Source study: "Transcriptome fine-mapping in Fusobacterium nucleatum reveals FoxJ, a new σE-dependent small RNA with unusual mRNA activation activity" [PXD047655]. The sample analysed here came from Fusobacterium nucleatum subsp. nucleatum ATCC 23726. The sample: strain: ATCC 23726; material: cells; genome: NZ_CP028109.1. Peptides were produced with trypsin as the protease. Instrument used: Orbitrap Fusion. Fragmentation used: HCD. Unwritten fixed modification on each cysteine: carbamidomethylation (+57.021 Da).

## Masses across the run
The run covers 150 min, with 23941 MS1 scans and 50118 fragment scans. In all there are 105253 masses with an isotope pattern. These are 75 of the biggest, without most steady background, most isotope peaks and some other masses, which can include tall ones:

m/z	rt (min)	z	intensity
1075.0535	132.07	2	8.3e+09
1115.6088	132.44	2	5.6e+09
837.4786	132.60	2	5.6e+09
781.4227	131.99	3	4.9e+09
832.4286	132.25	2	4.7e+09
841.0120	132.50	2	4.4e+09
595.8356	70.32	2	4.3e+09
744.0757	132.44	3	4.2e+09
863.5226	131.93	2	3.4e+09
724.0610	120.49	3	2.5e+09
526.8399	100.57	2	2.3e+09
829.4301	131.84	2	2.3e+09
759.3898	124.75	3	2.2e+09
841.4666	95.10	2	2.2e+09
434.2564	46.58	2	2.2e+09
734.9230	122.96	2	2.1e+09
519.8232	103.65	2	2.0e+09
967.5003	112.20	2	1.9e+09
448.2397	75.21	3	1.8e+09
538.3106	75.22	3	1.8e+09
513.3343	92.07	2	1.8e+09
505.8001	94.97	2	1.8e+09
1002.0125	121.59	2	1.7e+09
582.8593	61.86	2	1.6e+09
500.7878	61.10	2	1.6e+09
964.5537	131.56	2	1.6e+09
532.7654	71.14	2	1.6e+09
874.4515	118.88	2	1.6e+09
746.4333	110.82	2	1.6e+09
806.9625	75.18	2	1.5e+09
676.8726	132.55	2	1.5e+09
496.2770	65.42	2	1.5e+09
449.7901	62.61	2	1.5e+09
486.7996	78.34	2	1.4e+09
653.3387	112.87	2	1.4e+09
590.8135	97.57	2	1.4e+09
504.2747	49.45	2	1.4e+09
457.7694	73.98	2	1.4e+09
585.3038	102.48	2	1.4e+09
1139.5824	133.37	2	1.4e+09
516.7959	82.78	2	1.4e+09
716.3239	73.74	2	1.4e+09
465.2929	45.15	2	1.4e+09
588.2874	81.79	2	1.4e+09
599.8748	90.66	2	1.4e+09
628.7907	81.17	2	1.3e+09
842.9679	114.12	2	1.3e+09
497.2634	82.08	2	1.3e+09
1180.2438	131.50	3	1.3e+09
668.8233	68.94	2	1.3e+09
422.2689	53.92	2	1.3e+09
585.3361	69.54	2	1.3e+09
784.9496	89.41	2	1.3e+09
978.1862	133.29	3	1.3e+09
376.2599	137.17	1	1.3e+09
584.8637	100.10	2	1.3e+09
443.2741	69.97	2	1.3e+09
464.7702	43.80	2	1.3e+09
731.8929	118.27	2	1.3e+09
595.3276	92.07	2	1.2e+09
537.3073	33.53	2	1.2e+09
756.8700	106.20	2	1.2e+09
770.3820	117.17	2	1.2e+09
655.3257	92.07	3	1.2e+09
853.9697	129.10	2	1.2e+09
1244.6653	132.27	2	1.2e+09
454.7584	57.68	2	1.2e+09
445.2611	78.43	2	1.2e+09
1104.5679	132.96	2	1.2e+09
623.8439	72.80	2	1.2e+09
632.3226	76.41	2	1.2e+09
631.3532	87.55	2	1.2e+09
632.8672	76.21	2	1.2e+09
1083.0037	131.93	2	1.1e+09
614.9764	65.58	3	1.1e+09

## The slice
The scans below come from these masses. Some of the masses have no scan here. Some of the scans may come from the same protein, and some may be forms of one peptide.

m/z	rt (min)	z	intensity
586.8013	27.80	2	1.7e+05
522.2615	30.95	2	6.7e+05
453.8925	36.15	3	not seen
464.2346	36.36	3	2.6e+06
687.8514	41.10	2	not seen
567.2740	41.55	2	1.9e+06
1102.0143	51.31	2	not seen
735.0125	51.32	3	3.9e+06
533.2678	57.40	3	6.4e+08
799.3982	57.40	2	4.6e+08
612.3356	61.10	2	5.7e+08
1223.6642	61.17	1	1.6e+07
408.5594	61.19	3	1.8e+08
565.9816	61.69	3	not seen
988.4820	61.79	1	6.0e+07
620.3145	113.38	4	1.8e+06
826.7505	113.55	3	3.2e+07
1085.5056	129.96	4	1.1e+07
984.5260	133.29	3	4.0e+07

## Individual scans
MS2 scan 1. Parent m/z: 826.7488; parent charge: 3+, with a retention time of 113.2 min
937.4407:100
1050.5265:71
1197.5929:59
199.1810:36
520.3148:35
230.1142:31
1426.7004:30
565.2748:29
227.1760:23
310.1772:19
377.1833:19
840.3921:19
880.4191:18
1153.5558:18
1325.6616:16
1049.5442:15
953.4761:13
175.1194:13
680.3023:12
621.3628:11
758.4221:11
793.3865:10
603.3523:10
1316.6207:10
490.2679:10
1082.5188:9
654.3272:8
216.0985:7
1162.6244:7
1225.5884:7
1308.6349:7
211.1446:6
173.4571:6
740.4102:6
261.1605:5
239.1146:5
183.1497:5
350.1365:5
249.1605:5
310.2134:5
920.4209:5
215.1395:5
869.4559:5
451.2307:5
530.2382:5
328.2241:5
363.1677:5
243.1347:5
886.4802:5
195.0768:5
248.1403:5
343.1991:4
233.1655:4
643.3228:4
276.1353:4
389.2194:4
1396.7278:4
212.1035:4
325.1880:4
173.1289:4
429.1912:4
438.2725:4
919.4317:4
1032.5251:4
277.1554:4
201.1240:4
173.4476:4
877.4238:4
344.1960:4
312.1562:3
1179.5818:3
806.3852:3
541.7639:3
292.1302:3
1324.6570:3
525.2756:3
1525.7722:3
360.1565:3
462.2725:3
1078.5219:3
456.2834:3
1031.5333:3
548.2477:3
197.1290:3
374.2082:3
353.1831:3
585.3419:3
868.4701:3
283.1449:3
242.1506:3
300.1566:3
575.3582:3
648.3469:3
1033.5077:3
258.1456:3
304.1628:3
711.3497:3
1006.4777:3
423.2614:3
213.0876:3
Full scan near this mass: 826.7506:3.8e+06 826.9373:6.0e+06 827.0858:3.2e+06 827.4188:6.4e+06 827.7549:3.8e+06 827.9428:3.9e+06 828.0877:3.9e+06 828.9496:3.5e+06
Possible sequences: {"KSQFYGEIEAYLYQHTPLYK": "99%"}
Assignments:
300.1566: GEI internal
310.1772: y2
344.1960: b3
350.1365: YGE internal
363.1677: SQF internal
374.2082: PLY internal
423.2614: y3
429.1912: YQH internal
520.3148: y4
525.2756: y8^2
530.2382: YQHT internal
541.7639: b9^2
603.3523: y5-H2O
621.3628: y5
654.3272: b5
711.3497: b6
740.4102: y6-H2O
758.4221: y6
840.3921: b7
868.4701: y7-H2O
869.4559: y7-NH3
886.4802: y7
953.4761: b8
1031.5333: y8-H2O
1032.5251: y8-NH3
1049.5442: y8
1082.5188: b9
1153.5558: b10
1162.6244: y9
1316.6207: b11
1396.7278: y11
1525.7722: y12

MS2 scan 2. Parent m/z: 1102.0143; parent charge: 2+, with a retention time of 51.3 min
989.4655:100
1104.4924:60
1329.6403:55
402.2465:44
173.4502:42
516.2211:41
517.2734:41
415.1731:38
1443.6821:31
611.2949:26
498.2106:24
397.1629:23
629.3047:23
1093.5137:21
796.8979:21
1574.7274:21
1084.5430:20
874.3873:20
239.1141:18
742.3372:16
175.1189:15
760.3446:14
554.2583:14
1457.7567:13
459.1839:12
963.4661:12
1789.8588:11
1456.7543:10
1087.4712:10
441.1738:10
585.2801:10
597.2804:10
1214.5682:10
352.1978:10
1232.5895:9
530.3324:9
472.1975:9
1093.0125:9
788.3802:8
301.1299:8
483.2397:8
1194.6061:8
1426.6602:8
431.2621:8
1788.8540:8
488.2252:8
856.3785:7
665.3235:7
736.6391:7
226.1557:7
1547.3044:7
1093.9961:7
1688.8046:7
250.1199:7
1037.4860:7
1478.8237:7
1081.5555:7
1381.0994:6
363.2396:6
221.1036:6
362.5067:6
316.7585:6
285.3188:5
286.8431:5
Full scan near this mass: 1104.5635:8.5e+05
Possible sequences: {"NYHTLMNPKDSQAADDQVR": "99%"}
Assignments:
175.1189: y1
221.1036: HT-H2O internal
226.1557: PK internal
239.1141: HT internal
250.1199: a2
301.1299: YH internal
352.1978: HTL internal
397.1629: b3-H2O
402.2465: y3
415.1731: b3
483.2397: HTLM internal
488.2252: a4
498.2106: b4-H2O
516.2211: b4
517.2734: y4
611.2949: b5-H2O
629.3047: b5
665.3235: y12^2
742.3372: b6-H2O
760.3446: b6
856.3785: b7-H2O
874.3873: b7
963.4661: y17^2
989.4655: y9
1087.4712: y10-NH3
1093.0125: precursor-H2O^2
1093.5137: precursor-H2O^2 iso1
1104.4924: y10
1214.5682: b10
1232.5895: y11
1329.6403: y12
1426.6602: y13-NH3
1443.6821: y13
1574.7274: y14
1788.8540: y16
1789.8588: y16 iso1

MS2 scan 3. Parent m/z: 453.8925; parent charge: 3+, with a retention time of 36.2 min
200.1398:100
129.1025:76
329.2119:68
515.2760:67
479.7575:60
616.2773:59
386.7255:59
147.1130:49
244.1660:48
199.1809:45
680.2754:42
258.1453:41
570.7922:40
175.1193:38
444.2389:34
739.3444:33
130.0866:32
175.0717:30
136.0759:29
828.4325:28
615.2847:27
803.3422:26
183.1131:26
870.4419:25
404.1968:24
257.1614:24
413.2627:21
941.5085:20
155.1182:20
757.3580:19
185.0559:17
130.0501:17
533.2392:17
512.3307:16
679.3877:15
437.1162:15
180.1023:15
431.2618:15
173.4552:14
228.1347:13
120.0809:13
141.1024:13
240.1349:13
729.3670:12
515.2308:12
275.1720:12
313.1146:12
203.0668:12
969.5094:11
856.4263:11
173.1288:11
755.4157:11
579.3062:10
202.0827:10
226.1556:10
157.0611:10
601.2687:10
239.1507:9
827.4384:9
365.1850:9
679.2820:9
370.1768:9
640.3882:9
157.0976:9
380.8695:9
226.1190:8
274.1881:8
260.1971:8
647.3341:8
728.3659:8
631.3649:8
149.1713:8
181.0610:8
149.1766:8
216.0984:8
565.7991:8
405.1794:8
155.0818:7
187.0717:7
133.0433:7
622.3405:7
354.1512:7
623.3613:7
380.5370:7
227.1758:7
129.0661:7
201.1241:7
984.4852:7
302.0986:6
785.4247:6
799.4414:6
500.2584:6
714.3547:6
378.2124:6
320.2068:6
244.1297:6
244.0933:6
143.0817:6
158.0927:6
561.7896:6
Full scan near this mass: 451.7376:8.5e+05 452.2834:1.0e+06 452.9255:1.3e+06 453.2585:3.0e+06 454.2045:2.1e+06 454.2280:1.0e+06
Possible sequences: {"DSQAADDQVRVR": "99%"}
Assignments:
158.0927: y1-NH3
175.0717: a2
175.1193: y1
185.0559: b2-H2O
203.0668: b2
257.1614: y2-NH3
274.1881: y2
302.0986: ADD internal
313.1146: b3-H2O
329.2119: y5^2
378.2124: y6-NH3^2
386.7255: y6^2
413.2627: y3-NH3
444.2389: y7^2
479.7575: y8^2
512.3307: y4-NH3
515.2760: y9^2
570.7922: y10-NH3^2
579.3062: y10^2
640.3882: y5-NH3
755.4157: y6-NH3
870.4419: y7-NH3

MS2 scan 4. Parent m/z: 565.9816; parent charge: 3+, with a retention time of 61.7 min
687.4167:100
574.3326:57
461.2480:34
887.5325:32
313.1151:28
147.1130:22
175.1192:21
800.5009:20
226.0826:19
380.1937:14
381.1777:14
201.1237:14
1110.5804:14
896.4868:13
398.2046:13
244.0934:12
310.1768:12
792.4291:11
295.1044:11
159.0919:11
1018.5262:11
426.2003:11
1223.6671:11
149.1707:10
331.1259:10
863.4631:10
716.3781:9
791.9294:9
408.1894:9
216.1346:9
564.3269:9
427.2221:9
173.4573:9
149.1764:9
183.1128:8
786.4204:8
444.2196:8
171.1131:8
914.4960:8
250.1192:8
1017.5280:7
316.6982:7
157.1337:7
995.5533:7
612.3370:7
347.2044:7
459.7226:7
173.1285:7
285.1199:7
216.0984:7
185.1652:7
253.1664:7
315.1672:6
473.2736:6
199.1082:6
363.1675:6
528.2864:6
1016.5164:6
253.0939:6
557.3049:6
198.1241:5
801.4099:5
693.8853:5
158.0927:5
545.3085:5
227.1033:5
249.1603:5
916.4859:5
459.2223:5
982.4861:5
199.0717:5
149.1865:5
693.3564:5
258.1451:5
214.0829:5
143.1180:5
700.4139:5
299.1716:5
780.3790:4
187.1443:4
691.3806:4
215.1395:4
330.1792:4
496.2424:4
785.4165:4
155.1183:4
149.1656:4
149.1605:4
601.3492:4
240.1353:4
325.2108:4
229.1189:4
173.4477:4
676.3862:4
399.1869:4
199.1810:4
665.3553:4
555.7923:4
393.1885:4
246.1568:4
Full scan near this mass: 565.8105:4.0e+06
Possible sequences: {"LGSSKIDVTSRLEYK": "90%"}
Assignments:
143.1180: a2
147.1130: y1
171.1131: b2
240.1353: b3-H2O
258.1451: b3
310.1768: y2
473.2736: b5
528.2864: y14^3
555.7923: y9^2
612.3370: y10^2
676.3862: y11^2
691.3806: y5-NH3
693.8853: b13^2
791.9294: y14^2
792.4291: y14^2 iso1
896.4868: y7
995.5533: y8
1110.5804: y9
1223.6671: y10

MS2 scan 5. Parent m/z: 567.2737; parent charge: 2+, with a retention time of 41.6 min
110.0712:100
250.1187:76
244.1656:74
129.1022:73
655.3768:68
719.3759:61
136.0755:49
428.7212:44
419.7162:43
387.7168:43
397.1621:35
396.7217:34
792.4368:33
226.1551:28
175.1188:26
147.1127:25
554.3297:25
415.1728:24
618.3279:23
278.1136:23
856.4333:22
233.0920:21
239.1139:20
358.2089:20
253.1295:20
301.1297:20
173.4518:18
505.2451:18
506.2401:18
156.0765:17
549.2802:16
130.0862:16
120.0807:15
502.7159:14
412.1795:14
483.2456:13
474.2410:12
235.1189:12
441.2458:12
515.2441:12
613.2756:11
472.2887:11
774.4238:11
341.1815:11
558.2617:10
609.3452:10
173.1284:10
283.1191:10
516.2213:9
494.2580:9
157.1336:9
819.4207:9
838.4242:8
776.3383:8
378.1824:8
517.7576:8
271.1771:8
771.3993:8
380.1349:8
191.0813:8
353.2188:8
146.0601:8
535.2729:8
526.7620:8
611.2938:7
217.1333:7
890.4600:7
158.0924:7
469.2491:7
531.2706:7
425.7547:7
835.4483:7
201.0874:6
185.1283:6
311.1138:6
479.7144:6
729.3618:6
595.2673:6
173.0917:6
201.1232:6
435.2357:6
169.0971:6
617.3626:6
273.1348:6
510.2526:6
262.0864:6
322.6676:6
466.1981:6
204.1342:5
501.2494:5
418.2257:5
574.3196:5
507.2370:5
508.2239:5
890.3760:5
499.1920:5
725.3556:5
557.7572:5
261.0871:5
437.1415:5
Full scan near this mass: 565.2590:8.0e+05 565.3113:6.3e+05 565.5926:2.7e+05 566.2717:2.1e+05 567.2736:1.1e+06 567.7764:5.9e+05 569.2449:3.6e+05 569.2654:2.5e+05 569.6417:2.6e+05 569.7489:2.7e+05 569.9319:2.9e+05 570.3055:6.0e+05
Relative to scan 2, this peptide measures about 1069.48 Da lighter. Recurring here: that scan's b3 and b4. Shifted by that mass, divided by the ion's charge: scan 2's y14 to 505.2451 (y4 here), y16 to 719.3759 (y6 here), y17^2 to 428.7212 (y7^2 here).
Possible sequences: {"NYHTLM[+15.9949]NPK": "99%"}
Assignments:
110.0712: imm. H
129.1022: y1-H2O
130.0862: y1-NH3
136.0755: imm. Y
147.1127: y1
226.1551: y2-H2O
239.1139: HT internal
244.1656: y2
250.1187: a2
261.0871: b2-NH3
262.0864: M[+15.9949]N internal
273.1348: YH-CO internal
278.1136: b2
301.1297: YH internal
341.1815: y3-NH3
358.2089: y3
396.7217: y7-CH4SO^2
397.1621: b3-H2O
415.1728: b3
419.7162: y7-H2O^2
428.7212: y7^2
441.2458: y4-CH4SO
499.1920: b4-NH3
501.2494: y8-H2O^2
505.2451: y4
510.2526: y8^2
516.2213: b4
535.2729: precursor-CH4SO^2
554.3297: y5-CH4SO
611.2938: b5-H2O
618.3279: y5
655.3768: y6-CH4SO
719.3759: y6
776.3383: b6
792.4368: y7-CH4SO
838.4242: y7-H2O
856.4333: y7
890.3760: b7

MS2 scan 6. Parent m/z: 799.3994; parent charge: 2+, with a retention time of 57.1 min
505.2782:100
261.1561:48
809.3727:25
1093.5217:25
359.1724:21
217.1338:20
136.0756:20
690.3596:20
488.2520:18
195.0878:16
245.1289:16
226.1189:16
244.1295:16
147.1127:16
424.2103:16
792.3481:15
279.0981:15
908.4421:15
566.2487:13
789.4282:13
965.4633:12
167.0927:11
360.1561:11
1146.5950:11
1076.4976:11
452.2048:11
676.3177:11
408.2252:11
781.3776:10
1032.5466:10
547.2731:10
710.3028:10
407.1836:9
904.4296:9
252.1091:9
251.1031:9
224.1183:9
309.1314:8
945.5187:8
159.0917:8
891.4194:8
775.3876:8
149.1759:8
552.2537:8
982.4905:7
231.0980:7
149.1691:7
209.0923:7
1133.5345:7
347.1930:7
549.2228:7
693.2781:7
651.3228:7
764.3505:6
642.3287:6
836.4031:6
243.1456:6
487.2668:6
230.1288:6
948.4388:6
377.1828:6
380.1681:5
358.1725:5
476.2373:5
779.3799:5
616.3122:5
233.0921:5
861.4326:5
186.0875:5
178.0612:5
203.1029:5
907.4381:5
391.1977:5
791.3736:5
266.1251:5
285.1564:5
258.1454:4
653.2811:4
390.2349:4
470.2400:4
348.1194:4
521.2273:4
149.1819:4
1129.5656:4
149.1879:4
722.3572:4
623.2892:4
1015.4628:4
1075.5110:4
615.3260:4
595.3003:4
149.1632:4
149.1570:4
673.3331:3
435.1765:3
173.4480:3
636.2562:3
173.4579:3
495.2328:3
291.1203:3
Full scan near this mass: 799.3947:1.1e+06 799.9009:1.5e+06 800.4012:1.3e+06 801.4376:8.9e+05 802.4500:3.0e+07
Possible sequences: {"WAGHNSGVVGQPFNK": "99%"}
Assignments:
147.1127: y1
159.0917: imm. W
167.0927: GH-CO internal
186.0875: GQ internal
195.0878: GH internal
217.1338: PF-CO internal
226.1189: QP internal
230.1288: a2
243.1456: y2-H2O
244.1295: y2-NH3
245.1289: PF internal
252.1091: HN internal
261.1561: y2
266.1251: AGH internal
285.1564: VGQ internal
309.1314: GHN internal
358.1725: NSGV internal
359.1724: PFN internal
380.1681: AGHN internal
391.1977: y3-NH3
408.2252: y3
424.2103: a4
452.2048: b4
487.2668: y4-H2O
488.2520: y4-NH3
505.2782: y4
549.2228: b5-NH3
566.2487: b5
616.3122: y5-NH3
636.2562: b6-NH3
642.3287: y12^2
653.2811: b6
673.3331: y6-NH3
690.3596: y6
693.2781: b7-NH3
710.3028: b7
781.3776: a8
789.4282: y7
792.3481: b8-NH3
809.3727: b8
891.4194: b9-NH3
908.4421: b9
945.5187: y9
948.4388: b10-NH3
965.4633: b10
1032.5466: y10
1075.5110: b11-H2O
1076.4976: b11-NH3
1093.5217: b11
1129.5656: y11-NH3
1146.5950: y11

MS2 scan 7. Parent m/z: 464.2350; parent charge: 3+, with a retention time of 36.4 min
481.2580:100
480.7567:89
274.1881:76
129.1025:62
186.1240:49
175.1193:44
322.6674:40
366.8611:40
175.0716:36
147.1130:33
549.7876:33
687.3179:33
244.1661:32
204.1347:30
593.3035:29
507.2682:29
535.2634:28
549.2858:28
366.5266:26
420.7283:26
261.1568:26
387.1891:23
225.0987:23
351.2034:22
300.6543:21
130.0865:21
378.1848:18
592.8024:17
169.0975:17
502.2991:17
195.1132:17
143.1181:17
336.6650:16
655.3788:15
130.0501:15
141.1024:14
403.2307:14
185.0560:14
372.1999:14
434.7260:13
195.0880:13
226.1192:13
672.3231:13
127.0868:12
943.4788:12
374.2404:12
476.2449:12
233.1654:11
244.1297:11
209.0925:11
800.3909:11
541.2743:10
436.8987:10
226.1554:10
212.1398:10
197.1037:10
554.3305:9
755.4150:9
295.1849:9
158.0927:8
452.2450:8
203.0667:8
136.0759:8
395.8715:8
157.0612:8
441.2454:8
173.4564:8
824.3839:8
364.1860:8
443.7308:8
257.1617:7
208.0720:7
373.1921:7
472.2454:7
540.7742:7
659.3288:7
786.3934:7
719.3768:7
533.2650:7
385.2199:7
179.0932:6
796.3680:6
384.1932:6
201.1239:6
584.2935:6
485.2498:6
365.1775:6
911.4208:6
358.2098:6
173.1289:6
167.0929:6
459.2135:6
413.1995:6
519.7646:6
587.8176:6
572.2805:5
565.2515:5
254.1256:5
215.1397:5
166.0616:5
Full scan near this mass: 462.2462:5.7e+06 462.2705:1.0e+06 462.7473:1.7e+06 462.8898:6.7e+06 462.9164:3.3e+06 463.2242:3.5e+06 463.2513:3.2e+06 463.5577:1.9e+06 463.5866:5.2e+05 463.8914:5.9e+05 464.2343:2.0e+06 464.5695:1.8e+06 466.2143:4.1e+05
Relative to scan 5, the neutral mass is about 257.15 Da heavier. Shared peaks include that scan's y1, y2, y3 and y6. Shifted by that mass: scan 5's b2 to 535.2634 (b4 here), b3 to 672.3231 (b5 here).
Possible sequences: {"TRNYHTLM[+15.9949]NPK": "90%"}
Assignments:
129.1025: y1-H2O
130.0865: y1-NH3
136.0759: imm. Y
147.1130: y1
226.1554: y2-H2O
244.1661: y2
336.6650: b5^2
358.2098: y3
372.1999: b3
378.1848: b6-H2O^2
387.1891: b6^2
434.7260: b7-H2O^2
441.2454: y4-CH4SO
443.7308: b7^2
507.2682: a4
535.2634: b4
554.3305: y5-CH4SO
655.3788: y6-CH4SO
672.3231: b5
719.3768: y6

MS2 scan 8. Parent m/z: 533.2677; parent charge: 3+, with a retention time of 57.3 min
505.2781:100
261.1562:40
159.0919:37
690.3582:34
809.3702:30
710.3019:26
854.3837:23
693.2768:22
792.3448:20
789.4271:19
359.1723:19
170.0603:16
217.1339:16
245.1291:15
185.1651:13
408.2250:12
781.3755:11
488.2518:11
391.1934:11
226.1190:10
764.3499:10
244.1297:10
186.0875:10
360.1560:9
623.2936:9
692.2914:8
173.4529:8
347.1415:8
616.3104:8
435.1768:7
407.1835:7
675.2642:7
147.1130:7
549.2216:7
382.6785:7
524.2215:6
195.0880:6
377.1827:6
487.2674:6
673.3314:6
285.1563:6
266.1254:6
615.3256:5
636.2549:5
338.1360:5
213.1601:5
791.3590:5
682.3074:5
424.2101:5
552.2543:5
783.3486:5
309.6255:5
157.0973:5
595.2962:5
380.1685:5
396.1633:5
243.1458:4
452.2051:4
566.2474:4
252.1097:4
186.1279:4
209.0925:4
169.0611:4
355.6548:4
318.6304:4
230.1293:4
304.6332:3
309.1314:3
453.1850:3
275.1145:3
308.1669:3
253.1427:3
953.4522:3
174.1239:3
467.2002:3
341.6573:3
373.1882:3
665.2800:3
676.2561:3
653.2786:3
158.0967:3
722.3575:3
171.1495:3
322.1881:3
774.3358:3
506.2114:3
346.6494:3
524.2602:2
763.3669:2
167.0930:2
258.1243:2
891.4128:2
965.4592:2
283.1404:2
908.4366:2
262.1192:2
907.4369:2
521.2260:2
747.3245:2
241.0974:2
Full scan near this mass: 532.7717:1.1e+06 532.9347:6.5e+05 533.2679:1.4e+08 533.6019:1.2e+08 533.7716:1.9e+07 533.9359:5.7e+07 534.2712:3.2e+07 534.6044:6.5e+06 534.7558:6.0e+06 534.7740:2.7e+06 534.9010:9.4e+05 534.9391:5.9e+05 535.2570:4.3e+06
Same neutral mass as scan 6, in a different charge state and at about the same time. Shared peaks include scan 6's b9, b10, y1, y2, y3, y4, y6 and y7.
Possible sequences: {"WAGHNSGVVGQPFNK": "99%"}
Assignments:
147.1130: y1
157.0973: GV internal
159.0919: imm. W
167.0930: GH-CO internal
186.0875: GQ internal
195.0880: GH internal
217.1339: PF-CO internal
226.1190: QP internal
230.1293: a2
243.1458: y2-H2O
244.1297: y2-NH3
245.1291: PF internal
252.1097: HN internal
253.1427: y4^2
258.1243: b2
261.1562: y2
262.1192: FN internal
266.1254: AGH internal
275.1145: b5-NH3^2
283.1404: GQP internal
285.1563: VGQ internal
309.1314: GHN internal
318.6304: b6-NH3^2
346.6494: b7-H2O^2
347.1415: b7-NH3^2
355.6548: b7^2
359.1723: PFN internal
373.1882: QPF internal
380.1685: AGHN internal
396.1633: GHNS internal
408.2250: y3
424.2101: a4
452.2051: b4
487.2674: y4-H2O
488.2518: y4-NH3
505.2781: y4
549.2216: b5-NH3
566.2474: b5
616.3104: y5-NH3
636.2549: b6-NH3
653.2786: b6
673.3314: y6-NH3
682.3074: a7
690.3582: y6
692.2914: b7-H2O
693.2768: b7-NH3
710.3019: b7
781.3755: a8
789.4271: y7
791.3590: b8-H2O
792.3448: b8-NH3
809.3702: b8
891.4128: b9-NH3
908.4366: b9
965.4592: b10

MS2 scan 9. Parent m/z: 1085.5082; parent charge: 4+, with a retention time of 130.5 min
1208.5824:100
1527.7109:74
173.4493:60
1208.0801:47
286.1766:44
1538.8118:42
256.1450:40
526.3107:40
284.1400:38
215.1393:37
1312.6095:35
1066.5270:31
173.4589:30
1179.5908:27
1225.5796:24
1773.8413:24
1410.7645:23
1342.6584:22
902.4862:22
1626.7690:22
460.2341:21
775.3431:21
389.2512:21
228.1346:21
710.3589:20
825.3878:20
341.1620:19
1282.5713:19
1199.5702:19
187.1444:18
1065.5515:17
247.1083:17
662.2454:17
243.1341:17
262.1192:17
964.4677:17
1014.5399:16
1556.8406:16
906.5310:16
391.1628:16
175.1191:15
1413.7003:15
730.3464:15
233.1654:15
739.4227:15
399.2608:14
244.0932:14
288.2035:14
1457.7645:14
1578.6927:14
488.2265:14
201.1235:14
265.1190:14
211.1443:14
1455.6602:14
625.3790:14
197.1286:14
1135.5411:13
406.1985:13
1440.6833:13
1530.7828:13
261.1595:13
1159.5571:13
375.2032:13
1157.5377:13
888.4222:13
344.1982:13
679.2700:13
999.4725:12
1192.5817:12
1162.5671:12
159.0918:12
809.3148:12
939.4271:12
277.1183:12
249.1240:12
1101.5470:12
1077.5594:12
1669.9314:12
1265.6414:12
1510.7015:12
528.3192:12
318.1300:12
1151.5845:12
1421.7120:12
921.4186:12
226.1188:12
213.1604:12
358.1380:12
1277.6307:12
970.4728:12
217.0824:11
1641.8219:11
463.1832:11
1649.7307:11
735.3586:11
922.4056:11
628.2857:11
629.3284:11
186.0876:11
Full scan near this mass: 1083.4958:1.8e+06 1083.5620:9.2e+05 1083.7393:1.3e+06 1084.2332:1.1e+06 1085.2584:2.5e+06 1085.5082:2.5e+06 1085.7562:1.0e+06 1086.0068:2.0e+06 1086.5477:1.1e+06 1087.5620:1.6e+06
Possible sequences: {"GTQDNYFINFESEYTLPWGFSAELNAYNYYNVHNKK picked at isotope +2": "85%"}
Assignments:
159.0918: imm. W
341.1620: PWG internal
358.1380: QDN internal
375.2032: FIN internal
389.2512: y3
391.1628: NFE internal
488.2265: PWGF internal
526.3107: y4
625.3790: y5
662.2454: b6-NH3
679.2700: b6
739.4227: y6
809.3148: b7-NH3
902.4862: y7
921.4186: b8-H2O
922.4056: b8-NH3
939.4271: b8
964.4677: y16^2
1065.5515: y8
1066.5270: y18^2
1159.5571: y19^2
1162.5671: y9-NH3
1179.5908: y9
1199.5702: y20-NH3^2
1208.0801: y20^2
1208.5824: y20^2 iso1
1312.6095: y32^3
1342.6584: y10
1413.7003: y11
1510.7015: y12-NH3

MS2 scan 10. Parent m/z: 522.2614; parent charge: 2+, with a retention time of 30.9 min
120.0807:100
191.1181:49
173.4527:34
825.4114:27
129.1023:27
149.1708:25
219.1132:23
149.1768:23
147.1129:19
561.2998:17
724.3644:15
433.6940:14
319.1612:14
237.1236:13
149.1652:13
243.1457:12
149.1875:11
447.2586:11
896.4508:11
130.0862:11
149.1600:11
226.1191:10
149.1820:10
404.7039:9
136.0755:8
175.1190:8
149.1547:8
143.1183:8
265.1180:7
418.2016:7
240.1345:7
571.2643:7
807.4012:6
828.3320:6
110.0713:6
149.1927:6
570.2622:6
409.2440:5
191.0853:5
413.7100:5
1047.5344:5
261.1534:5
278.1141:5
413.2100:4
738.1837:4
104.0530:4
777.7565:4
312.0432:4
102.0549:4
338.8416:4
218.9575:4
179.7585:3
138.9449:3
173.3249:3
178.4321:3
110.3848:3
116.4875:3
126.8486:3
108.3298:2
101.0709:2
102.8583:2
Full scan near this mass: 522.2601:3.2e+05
Possible sequences: {"FATYNKGDK": "99%"}
Assignments:
120.0807: imm. F
129.1023: y1-H2O
130.0862: y1-NH3
136.0755: imm. Y
147.1129: y1
191.1181: a2
219.1132: b2
237.1236: TY-CO internal
243.1457: NK internal
265.1180: TY internal
278.1141: YN internal
319.1612: y3
413.2100: y7^2
447.2586: y4
561.2998: y5
724.3644: y6
807.4012: y7-H2O
825.4114: y7
896.4508: y8

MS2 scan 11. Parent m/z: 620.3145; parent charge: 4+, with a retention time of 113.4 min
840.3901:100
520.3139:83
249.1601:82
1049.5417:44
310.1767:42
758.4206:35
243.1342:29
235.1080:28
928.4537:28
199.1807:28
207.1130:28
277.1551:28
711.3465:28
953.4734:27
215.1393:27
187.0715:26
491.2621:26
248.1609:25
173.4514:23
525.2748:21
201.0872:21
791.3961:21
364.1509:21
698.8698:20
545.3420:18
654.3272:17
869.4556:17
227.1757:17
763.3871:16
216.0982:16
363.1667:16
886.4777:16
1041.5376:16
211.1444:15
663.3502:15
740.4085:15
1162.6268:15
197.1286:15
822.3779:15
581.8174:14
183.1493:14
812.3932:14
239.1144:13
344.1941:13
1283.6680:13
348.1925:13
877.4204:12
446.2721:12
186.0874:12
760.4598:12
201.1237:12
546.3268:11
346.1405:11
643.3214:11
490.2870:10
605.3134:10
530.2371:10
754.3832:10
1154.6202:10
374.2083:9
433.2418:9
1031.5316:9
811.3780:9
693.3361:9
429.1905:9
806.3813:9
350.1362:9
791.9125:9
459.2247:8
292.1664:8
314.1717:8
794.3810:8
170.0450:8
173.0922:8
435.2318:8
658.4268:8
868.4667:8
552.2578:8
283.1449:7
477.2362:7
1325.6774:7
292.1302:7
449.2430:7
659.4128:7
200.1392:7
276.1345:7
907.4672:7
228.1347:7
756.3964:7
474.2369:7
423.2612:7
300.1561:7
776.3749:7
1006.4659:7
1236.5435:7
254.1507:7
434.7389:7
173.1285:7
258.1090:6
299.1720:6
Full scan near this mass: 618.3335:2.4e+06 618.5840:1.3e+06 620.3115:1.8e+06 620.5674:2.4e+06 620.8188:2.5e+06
Same neutral mass as scan 1, in a different charge state and at about the same time. Recurring here: scan 1's y2, y3, y4, y6, y7, y8, y8^2 and y9.
Possible sequences: {"KSQFYGEIEAYLYQHTPLYK": "99%"}
Assignments:
173.0922: EA-CO internal
183.1493: PL-CO internal
187.0715: GE internal
201.0872: EA internal
207.1130: AY-CO internal
211.1444: PL internal
215.1393: EI-CO internal
216.0982: SQ internal
235.1080: AY internal
239.1144: HT internal
243.1342: EI internal
249.1601: YL-CO internal
276.1345: QF internal
277.1551: YL internal
292.1302: YQ internal
292.1664: y2-H2O
300.1561: GEI internal
310.1767: y2
314.1717: IEA internal
344.1941: b3
346.1405: EAY-H2O internal
348.1925: AYL internal
350.1362: YGE internal
363.1667: SQF internal
364.1509: EAY internal
374.2083: PLY internal
423.2612: y3
429.1905: YQH internal
434.7389: y7-H2O^2
435.2318: y7-NH3^2
474.2369: b4-NH3
477.2362: b8^2
491.2621: b4
520.3139: y4
525.2748: y8^2
530.2371: YQHT internal
581.8174: y9^2
654.3272: b5
663.3502: y10^2
693.3361: b6-H2O
698.8698: y11^2
711.3465: b6
740.4085: y6-H2O
754.3832: y12-H2O^2
758.4206: y6
763.3871: y12^2
812.3932: a7
822.3779: b7-H2O
840.3901: b7
868.4667: y7-H2O
869.4556: y7-NH3
886.4777: y7
953.4734: b8
1031.5316: y8-H2O
1049.5417: y8
1162.6268: y9

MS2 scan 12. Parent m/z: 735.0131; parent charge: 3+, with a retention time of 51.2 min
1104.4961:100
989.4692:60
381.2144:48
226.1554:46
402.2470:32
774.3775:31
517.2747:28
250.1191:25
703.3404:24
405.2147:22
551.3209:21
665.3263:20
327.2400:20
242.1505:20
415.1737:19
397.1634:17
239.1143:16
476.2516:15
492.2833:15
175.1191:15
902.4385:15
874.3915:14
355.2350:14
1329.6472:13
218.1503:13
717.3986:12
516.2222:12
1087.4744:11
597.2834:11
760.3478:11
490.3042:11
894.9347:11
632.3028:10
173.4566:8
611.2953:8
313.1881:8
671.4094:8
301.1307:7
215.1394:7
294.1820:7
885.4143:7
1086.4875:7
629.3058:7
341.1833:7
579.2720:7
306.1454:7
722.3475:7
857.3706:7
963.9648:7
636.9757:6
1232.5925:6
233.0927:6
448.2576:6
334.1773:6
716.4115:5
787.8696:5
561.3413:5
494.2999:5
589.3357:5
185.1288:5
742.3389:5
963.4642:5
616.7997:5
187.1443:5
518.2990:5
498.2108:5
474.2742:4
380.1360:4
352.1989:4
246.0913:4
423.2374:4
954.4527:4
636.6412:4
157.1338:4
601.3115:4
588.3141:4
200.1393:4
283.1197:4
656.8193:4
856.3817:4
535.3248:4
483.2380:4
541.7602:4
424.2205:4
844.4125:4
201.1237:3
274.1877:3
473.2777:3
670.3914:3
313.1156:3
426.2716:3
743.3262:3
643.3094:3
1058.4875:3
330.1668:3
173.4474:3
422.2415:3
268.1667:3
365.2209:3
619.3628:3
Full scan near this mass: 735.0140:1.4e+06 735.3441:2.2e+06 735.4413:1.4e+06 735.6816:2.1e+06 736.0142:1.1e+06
Same neutral mass as scan 2, at another charge and at about the same time. Recurring here: scan 2's y3, y4, y9, y10, y11, y12, y12^2 and y17^2.
Possible sequences: {"NYHTLMNPKDSQAADDQVR": "99%"}
Assignments:
175.1191: y1
187.1443: TL-CO internal
215.1394: TL internal
226.1554: PK internal
239.1143: HT internal
246.0913: MN internal
250.1191: a2
274.1877: y2
301.1307: YH internal
341.1833: PKD internal
352.1989: HTL internal
397.1634: b3-H2O
402.2470: y3
415.1737: b3
483.2380: HTLM internal
498.2108: b4-H2O
516.2222: b4
517.2747: y4
541.7602: b9-NH3^2
601.3115: a5
611.2953: b5-H2O
616.7997: y11^2
629.3058: b5
632.3028: y5
656.8193: y12-NH3^2
665.3263: y12^2
703.3404: y6
722.3475: y13^2
742.3389: b6-H2O
743.3262: b6-NH3
760.3478: b6
774.3775: y7
787.8696: y14^2
844.4125: y15^2
856.3817: b7-H2O
857.3706: b7-NH3
874.3915: b7
885.4143: y8-NH3
894.9347: y16^2
902.4385: y8
954.4527: y17-H2O^2
963.4642: y17^2
963.9648: y17^2 iso1
989.4692: y9
1086.4875: y10-H2O
1087.4744: y10-NH3
1104.4961: y10
1232.5925: y11
1329.6472: y12

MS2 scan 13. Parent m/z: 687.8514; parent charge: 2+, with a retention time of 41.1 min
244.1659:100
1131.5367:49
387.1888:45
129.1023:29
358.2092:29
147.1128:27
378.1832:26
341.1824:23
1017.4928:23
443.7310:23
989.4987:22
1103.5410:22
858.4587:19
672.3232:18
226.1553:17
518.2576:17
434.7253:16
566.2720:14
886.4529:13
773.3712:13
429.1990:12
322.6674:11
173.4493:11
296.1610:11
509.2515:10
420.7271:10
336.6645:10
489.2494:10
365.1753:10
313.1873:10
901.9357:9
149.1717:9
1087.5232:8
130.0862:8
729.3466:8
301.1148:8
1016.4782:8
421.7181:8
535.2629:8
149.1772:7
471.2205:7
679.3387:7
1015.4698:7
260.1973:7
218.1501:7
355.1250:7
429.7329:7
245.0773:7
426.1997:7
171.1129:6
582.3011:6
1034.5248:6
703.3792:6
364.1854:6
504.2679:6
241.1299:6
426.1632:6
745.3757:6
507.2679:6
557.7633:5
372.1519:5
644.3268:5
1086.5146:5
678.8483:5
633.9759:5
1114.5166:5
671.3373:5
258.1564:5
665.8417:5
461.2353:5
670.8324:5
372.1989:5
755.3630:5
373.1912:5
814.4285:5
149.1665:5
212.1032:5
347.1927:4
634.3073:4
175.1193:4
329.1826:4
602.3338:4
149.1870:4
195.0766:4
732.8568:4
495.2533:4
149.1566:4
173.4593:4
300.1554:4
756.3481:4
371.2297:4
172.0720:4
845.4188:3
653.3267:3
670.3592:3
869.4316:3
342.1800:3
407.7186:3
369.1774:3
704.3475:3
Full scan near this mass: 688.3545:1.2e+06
Relative to scan 7, this peptide measures about 15.99 Da lighter. Recurring here: that scan's b4, b5, b5^2, b6^2, b7^2, y1, y2 and y3. Moved by the same mass: that scan's y6 to 703.3792.
Possible sequences: {"TRNYHTLMNPK": "99%"}
Assignments:
129.1023: y1-H2O
130.0862: y1-NH3
147.1128: y1
212.1032: NP internal
226.1553: y2-H2O
241.1299: b2-NH3
244.1659: y2
258.1564: b2
336.6645: b5^2
341.1824: y3-NH3
358.2092: y3
372.1989: b3
378.1832: b6-H2O^2
387.1888: b6^2
420.7271: y7^2
434.7253: b7-H2O^2
443.7310: b7^2
489.2494: y4
507.2679: a4
509.2515: b8^2
535.2629: b4
557.7633: b9-NH3^2
566.2720: b9^2
602.3338: y5
644.3268: a5
672.3232: b5
678.8483: precursor-H2O^2
679.3387: precursor-NH3^2
703.3792: y6
745.3757: a6
755.3630: b6-H2O
756.3481: b6-NH3
773.3712: b6
858.4587: a7
869.4316: b7-NH3
886.4529: b7
989.4987: a8
1017.4928: b8
1103.5410: a9
1114.5166: b9-NH3
1131.5367: b9

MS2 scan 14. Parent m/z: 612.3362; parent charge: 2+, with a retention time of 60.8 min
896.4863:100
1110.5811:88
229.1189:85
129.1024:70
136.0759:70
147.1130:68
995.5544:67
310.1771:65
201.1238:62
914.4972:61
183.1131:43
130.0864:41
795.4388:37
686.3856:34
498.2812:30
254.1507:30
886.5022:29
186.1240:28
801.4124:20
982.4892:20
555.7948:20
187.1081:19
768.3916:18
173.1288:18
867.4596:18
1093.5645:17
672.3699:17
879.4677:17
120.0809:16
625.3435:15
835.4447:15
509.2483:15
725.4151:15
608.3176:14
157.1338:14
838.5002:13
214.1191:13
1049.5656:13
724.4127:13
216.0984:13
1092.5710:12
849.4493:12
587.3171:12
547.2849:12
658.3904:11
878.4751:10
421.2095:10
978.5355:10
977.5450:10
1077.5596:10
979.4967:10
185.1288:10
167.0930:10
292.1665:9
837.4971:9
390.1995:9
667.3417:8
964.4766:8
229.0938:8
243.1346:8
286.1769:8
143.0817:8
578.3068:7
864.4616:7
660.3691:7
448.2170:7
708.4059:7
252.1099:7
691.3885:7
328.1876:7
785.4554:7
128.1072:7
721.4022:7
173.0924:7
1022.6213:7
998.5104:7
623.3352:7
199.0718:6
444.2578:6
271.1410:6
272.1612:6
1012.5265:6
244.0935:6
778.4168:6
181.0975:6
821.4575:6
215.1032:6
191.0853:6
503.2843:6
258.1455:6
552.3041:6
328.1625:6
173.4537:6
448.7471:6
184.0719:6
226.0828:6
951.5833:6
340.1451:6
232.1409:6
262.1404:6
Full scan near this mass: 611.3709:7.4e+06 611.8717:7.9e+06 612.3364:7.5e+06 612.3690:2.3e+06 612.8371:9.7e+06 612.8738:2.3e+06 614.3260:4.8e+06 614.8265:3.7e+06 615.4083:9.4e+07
Compared with scan 4, the neutral mass is about 472.27 Da lighter. Shared peaks include scan 4's y1, y2, y7, y8, y9 and y9^2.
Possible sequences: {"IDVTSRLEYK": "99%"}
Assignments:
129.1024: y1-H2O
130.0864: y1-NH3
136.0759: imm. Y
147.1130: y1
187.1081: DV-CO internal
201.1238: a2
215.1032: DV internal
229.1189: b2
243.1346: LE internal
292.1665: y2-H2O
310.1771: y2
328.1876: b3
421.2095: y3-H2O
444.2578: VTSR internal
448.7471: y7^2
498.2812: y8^2
547.2849: y9-NH3^2
552.3041: y4
555.7948: y9^2
672.3699: b6
708.4059: y5
778.4168: y6-NH3
785.4554: b7
795.4388: y6
878.4751: y7-H2O
879.4677: y7-NH3
886.5022: a8
896.4863: y7
914.4972: b8
977.5450: y8-H2O
978.5355: y8-NH3
995.5544: y8
1049.5656: a9
1077.5596: b9
1092.5710: y9-H2O
1093.5645: y9-NH3
1110.5811: y9

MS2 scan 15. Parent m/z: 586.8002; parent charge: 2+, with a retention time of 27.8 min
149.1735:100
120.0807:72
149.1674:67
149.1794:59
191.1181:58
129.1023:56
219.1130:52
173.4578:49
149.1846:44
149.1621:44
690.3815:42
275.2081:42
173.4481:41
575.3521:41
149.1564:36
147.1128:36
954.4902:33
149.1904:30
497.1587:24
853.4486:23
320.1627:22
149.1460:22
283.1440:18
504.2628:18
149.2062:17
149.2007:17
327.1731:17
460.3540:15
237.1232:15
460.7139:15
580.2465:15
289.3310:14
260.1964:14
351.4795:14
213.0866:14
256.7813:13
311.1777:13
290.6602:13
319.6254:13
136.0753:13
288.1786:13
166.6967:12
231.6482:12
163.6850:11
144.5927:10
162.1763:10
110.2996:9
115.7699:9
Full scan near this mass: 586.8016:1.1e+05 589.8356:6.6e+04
Relative to scan 10, the neutral mass is about 129.08 Da heavier. Recurring here: that scan's b2 and y1. Moved by the same mass: scan 10's y5 to 690.3815 (y6 here), y6 to 853.4486 (y7 here), y7 to 954.4902 (y8 here).
Possible sequences: {"FATYN[+0.9840]KGDKK": "99%"}
Assignments:
120.0807: imm. F
129.1023: y1-H2O
136.0753: imm. Y
147.1128: y1
191.1181: a2
219.1130: b2
275.2081: y2
288.1786: y5^2
320.1627: b3
504.2628: y9-H2O^2
575.3521: y5
580.2465: b5-H2O
690.3815: y6
853.4486: y7
954.4902: y8

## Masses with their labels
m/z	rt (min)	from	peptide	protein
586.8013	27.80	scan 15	FATYN[+0.9840]KGDKK	Major outer membrane protein (D5RCR8)
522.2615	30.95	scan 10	FATYNKGDK	Major outer membrane protein (D5RCR8)
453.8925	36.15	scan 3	DSQAADDQVRVR	Major outer membrane protein (D5RCR8)
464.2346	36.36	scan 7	TRNYHTLM[+15.9949]NPK	Major outer membrane protein (D5RCR8)
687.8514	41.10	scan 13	TRNYHTLMNPK	Major outer membrane protein (D5RCR8)
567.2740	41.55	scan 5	NYHTLM[+15.9949]NPK	Major outer membrane protein (D5RCR8)
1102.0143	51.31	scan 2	NYHTLMNPKDSQAADDQVR	Major outer membrane protein (D5RCR8)
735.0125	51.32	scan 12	NYHTLMNPKDSQAADDQVR	Major outer membrane protein (D5RCR8)
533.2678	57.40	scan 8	WAGHNSGVVGQPFNK	Major outer membrane protein (D5RCR8)
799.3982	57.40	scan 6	WAGHNSGVVGQPFNK	Major outer membrane protein (D5RCR8)
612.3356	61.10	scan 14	IDVTSRLEYK	Major outer membrane protein (D5RCR8)
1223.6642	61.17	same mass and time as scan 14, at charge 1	IDVTSRLEYK	Major outer membrane protein (D5RCR8)
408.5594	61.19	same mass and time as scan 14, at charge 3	IDVTSRLEYK	Major outer membrane protein (D5RCR8)
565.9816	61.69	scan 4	LGSSKIDVTSRLEYK	Major outer membrane protein (D5RCR8)
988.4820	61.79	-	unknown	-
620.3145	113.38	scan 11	KSQFYGEIEAYLYQHTPLYK	Major outer membrane protein (D5RCR8)
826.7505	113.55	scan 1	KSQFYGEIEAYLYQHTPLYK	Major outer membrane protein (D5RCR8)
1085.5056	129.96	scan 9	GTQDNYFINFESEYTLPWGFSAELNAYNYYNVHNKK picked at isotope +2	Major outer membrane protein (D5RCR8)
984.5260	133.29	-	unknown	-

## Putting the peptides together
- Scans 1, 2, 3, 4, 5, 6, 7, 8, 9, 10, 11, 12, 13, 14 and 15: 11 peptides of Major outer membrane protein (HMPREF0397_1003, D5RCR8). These scans cover residues 112-134, 142-156 and 200-279 of its 368 residues.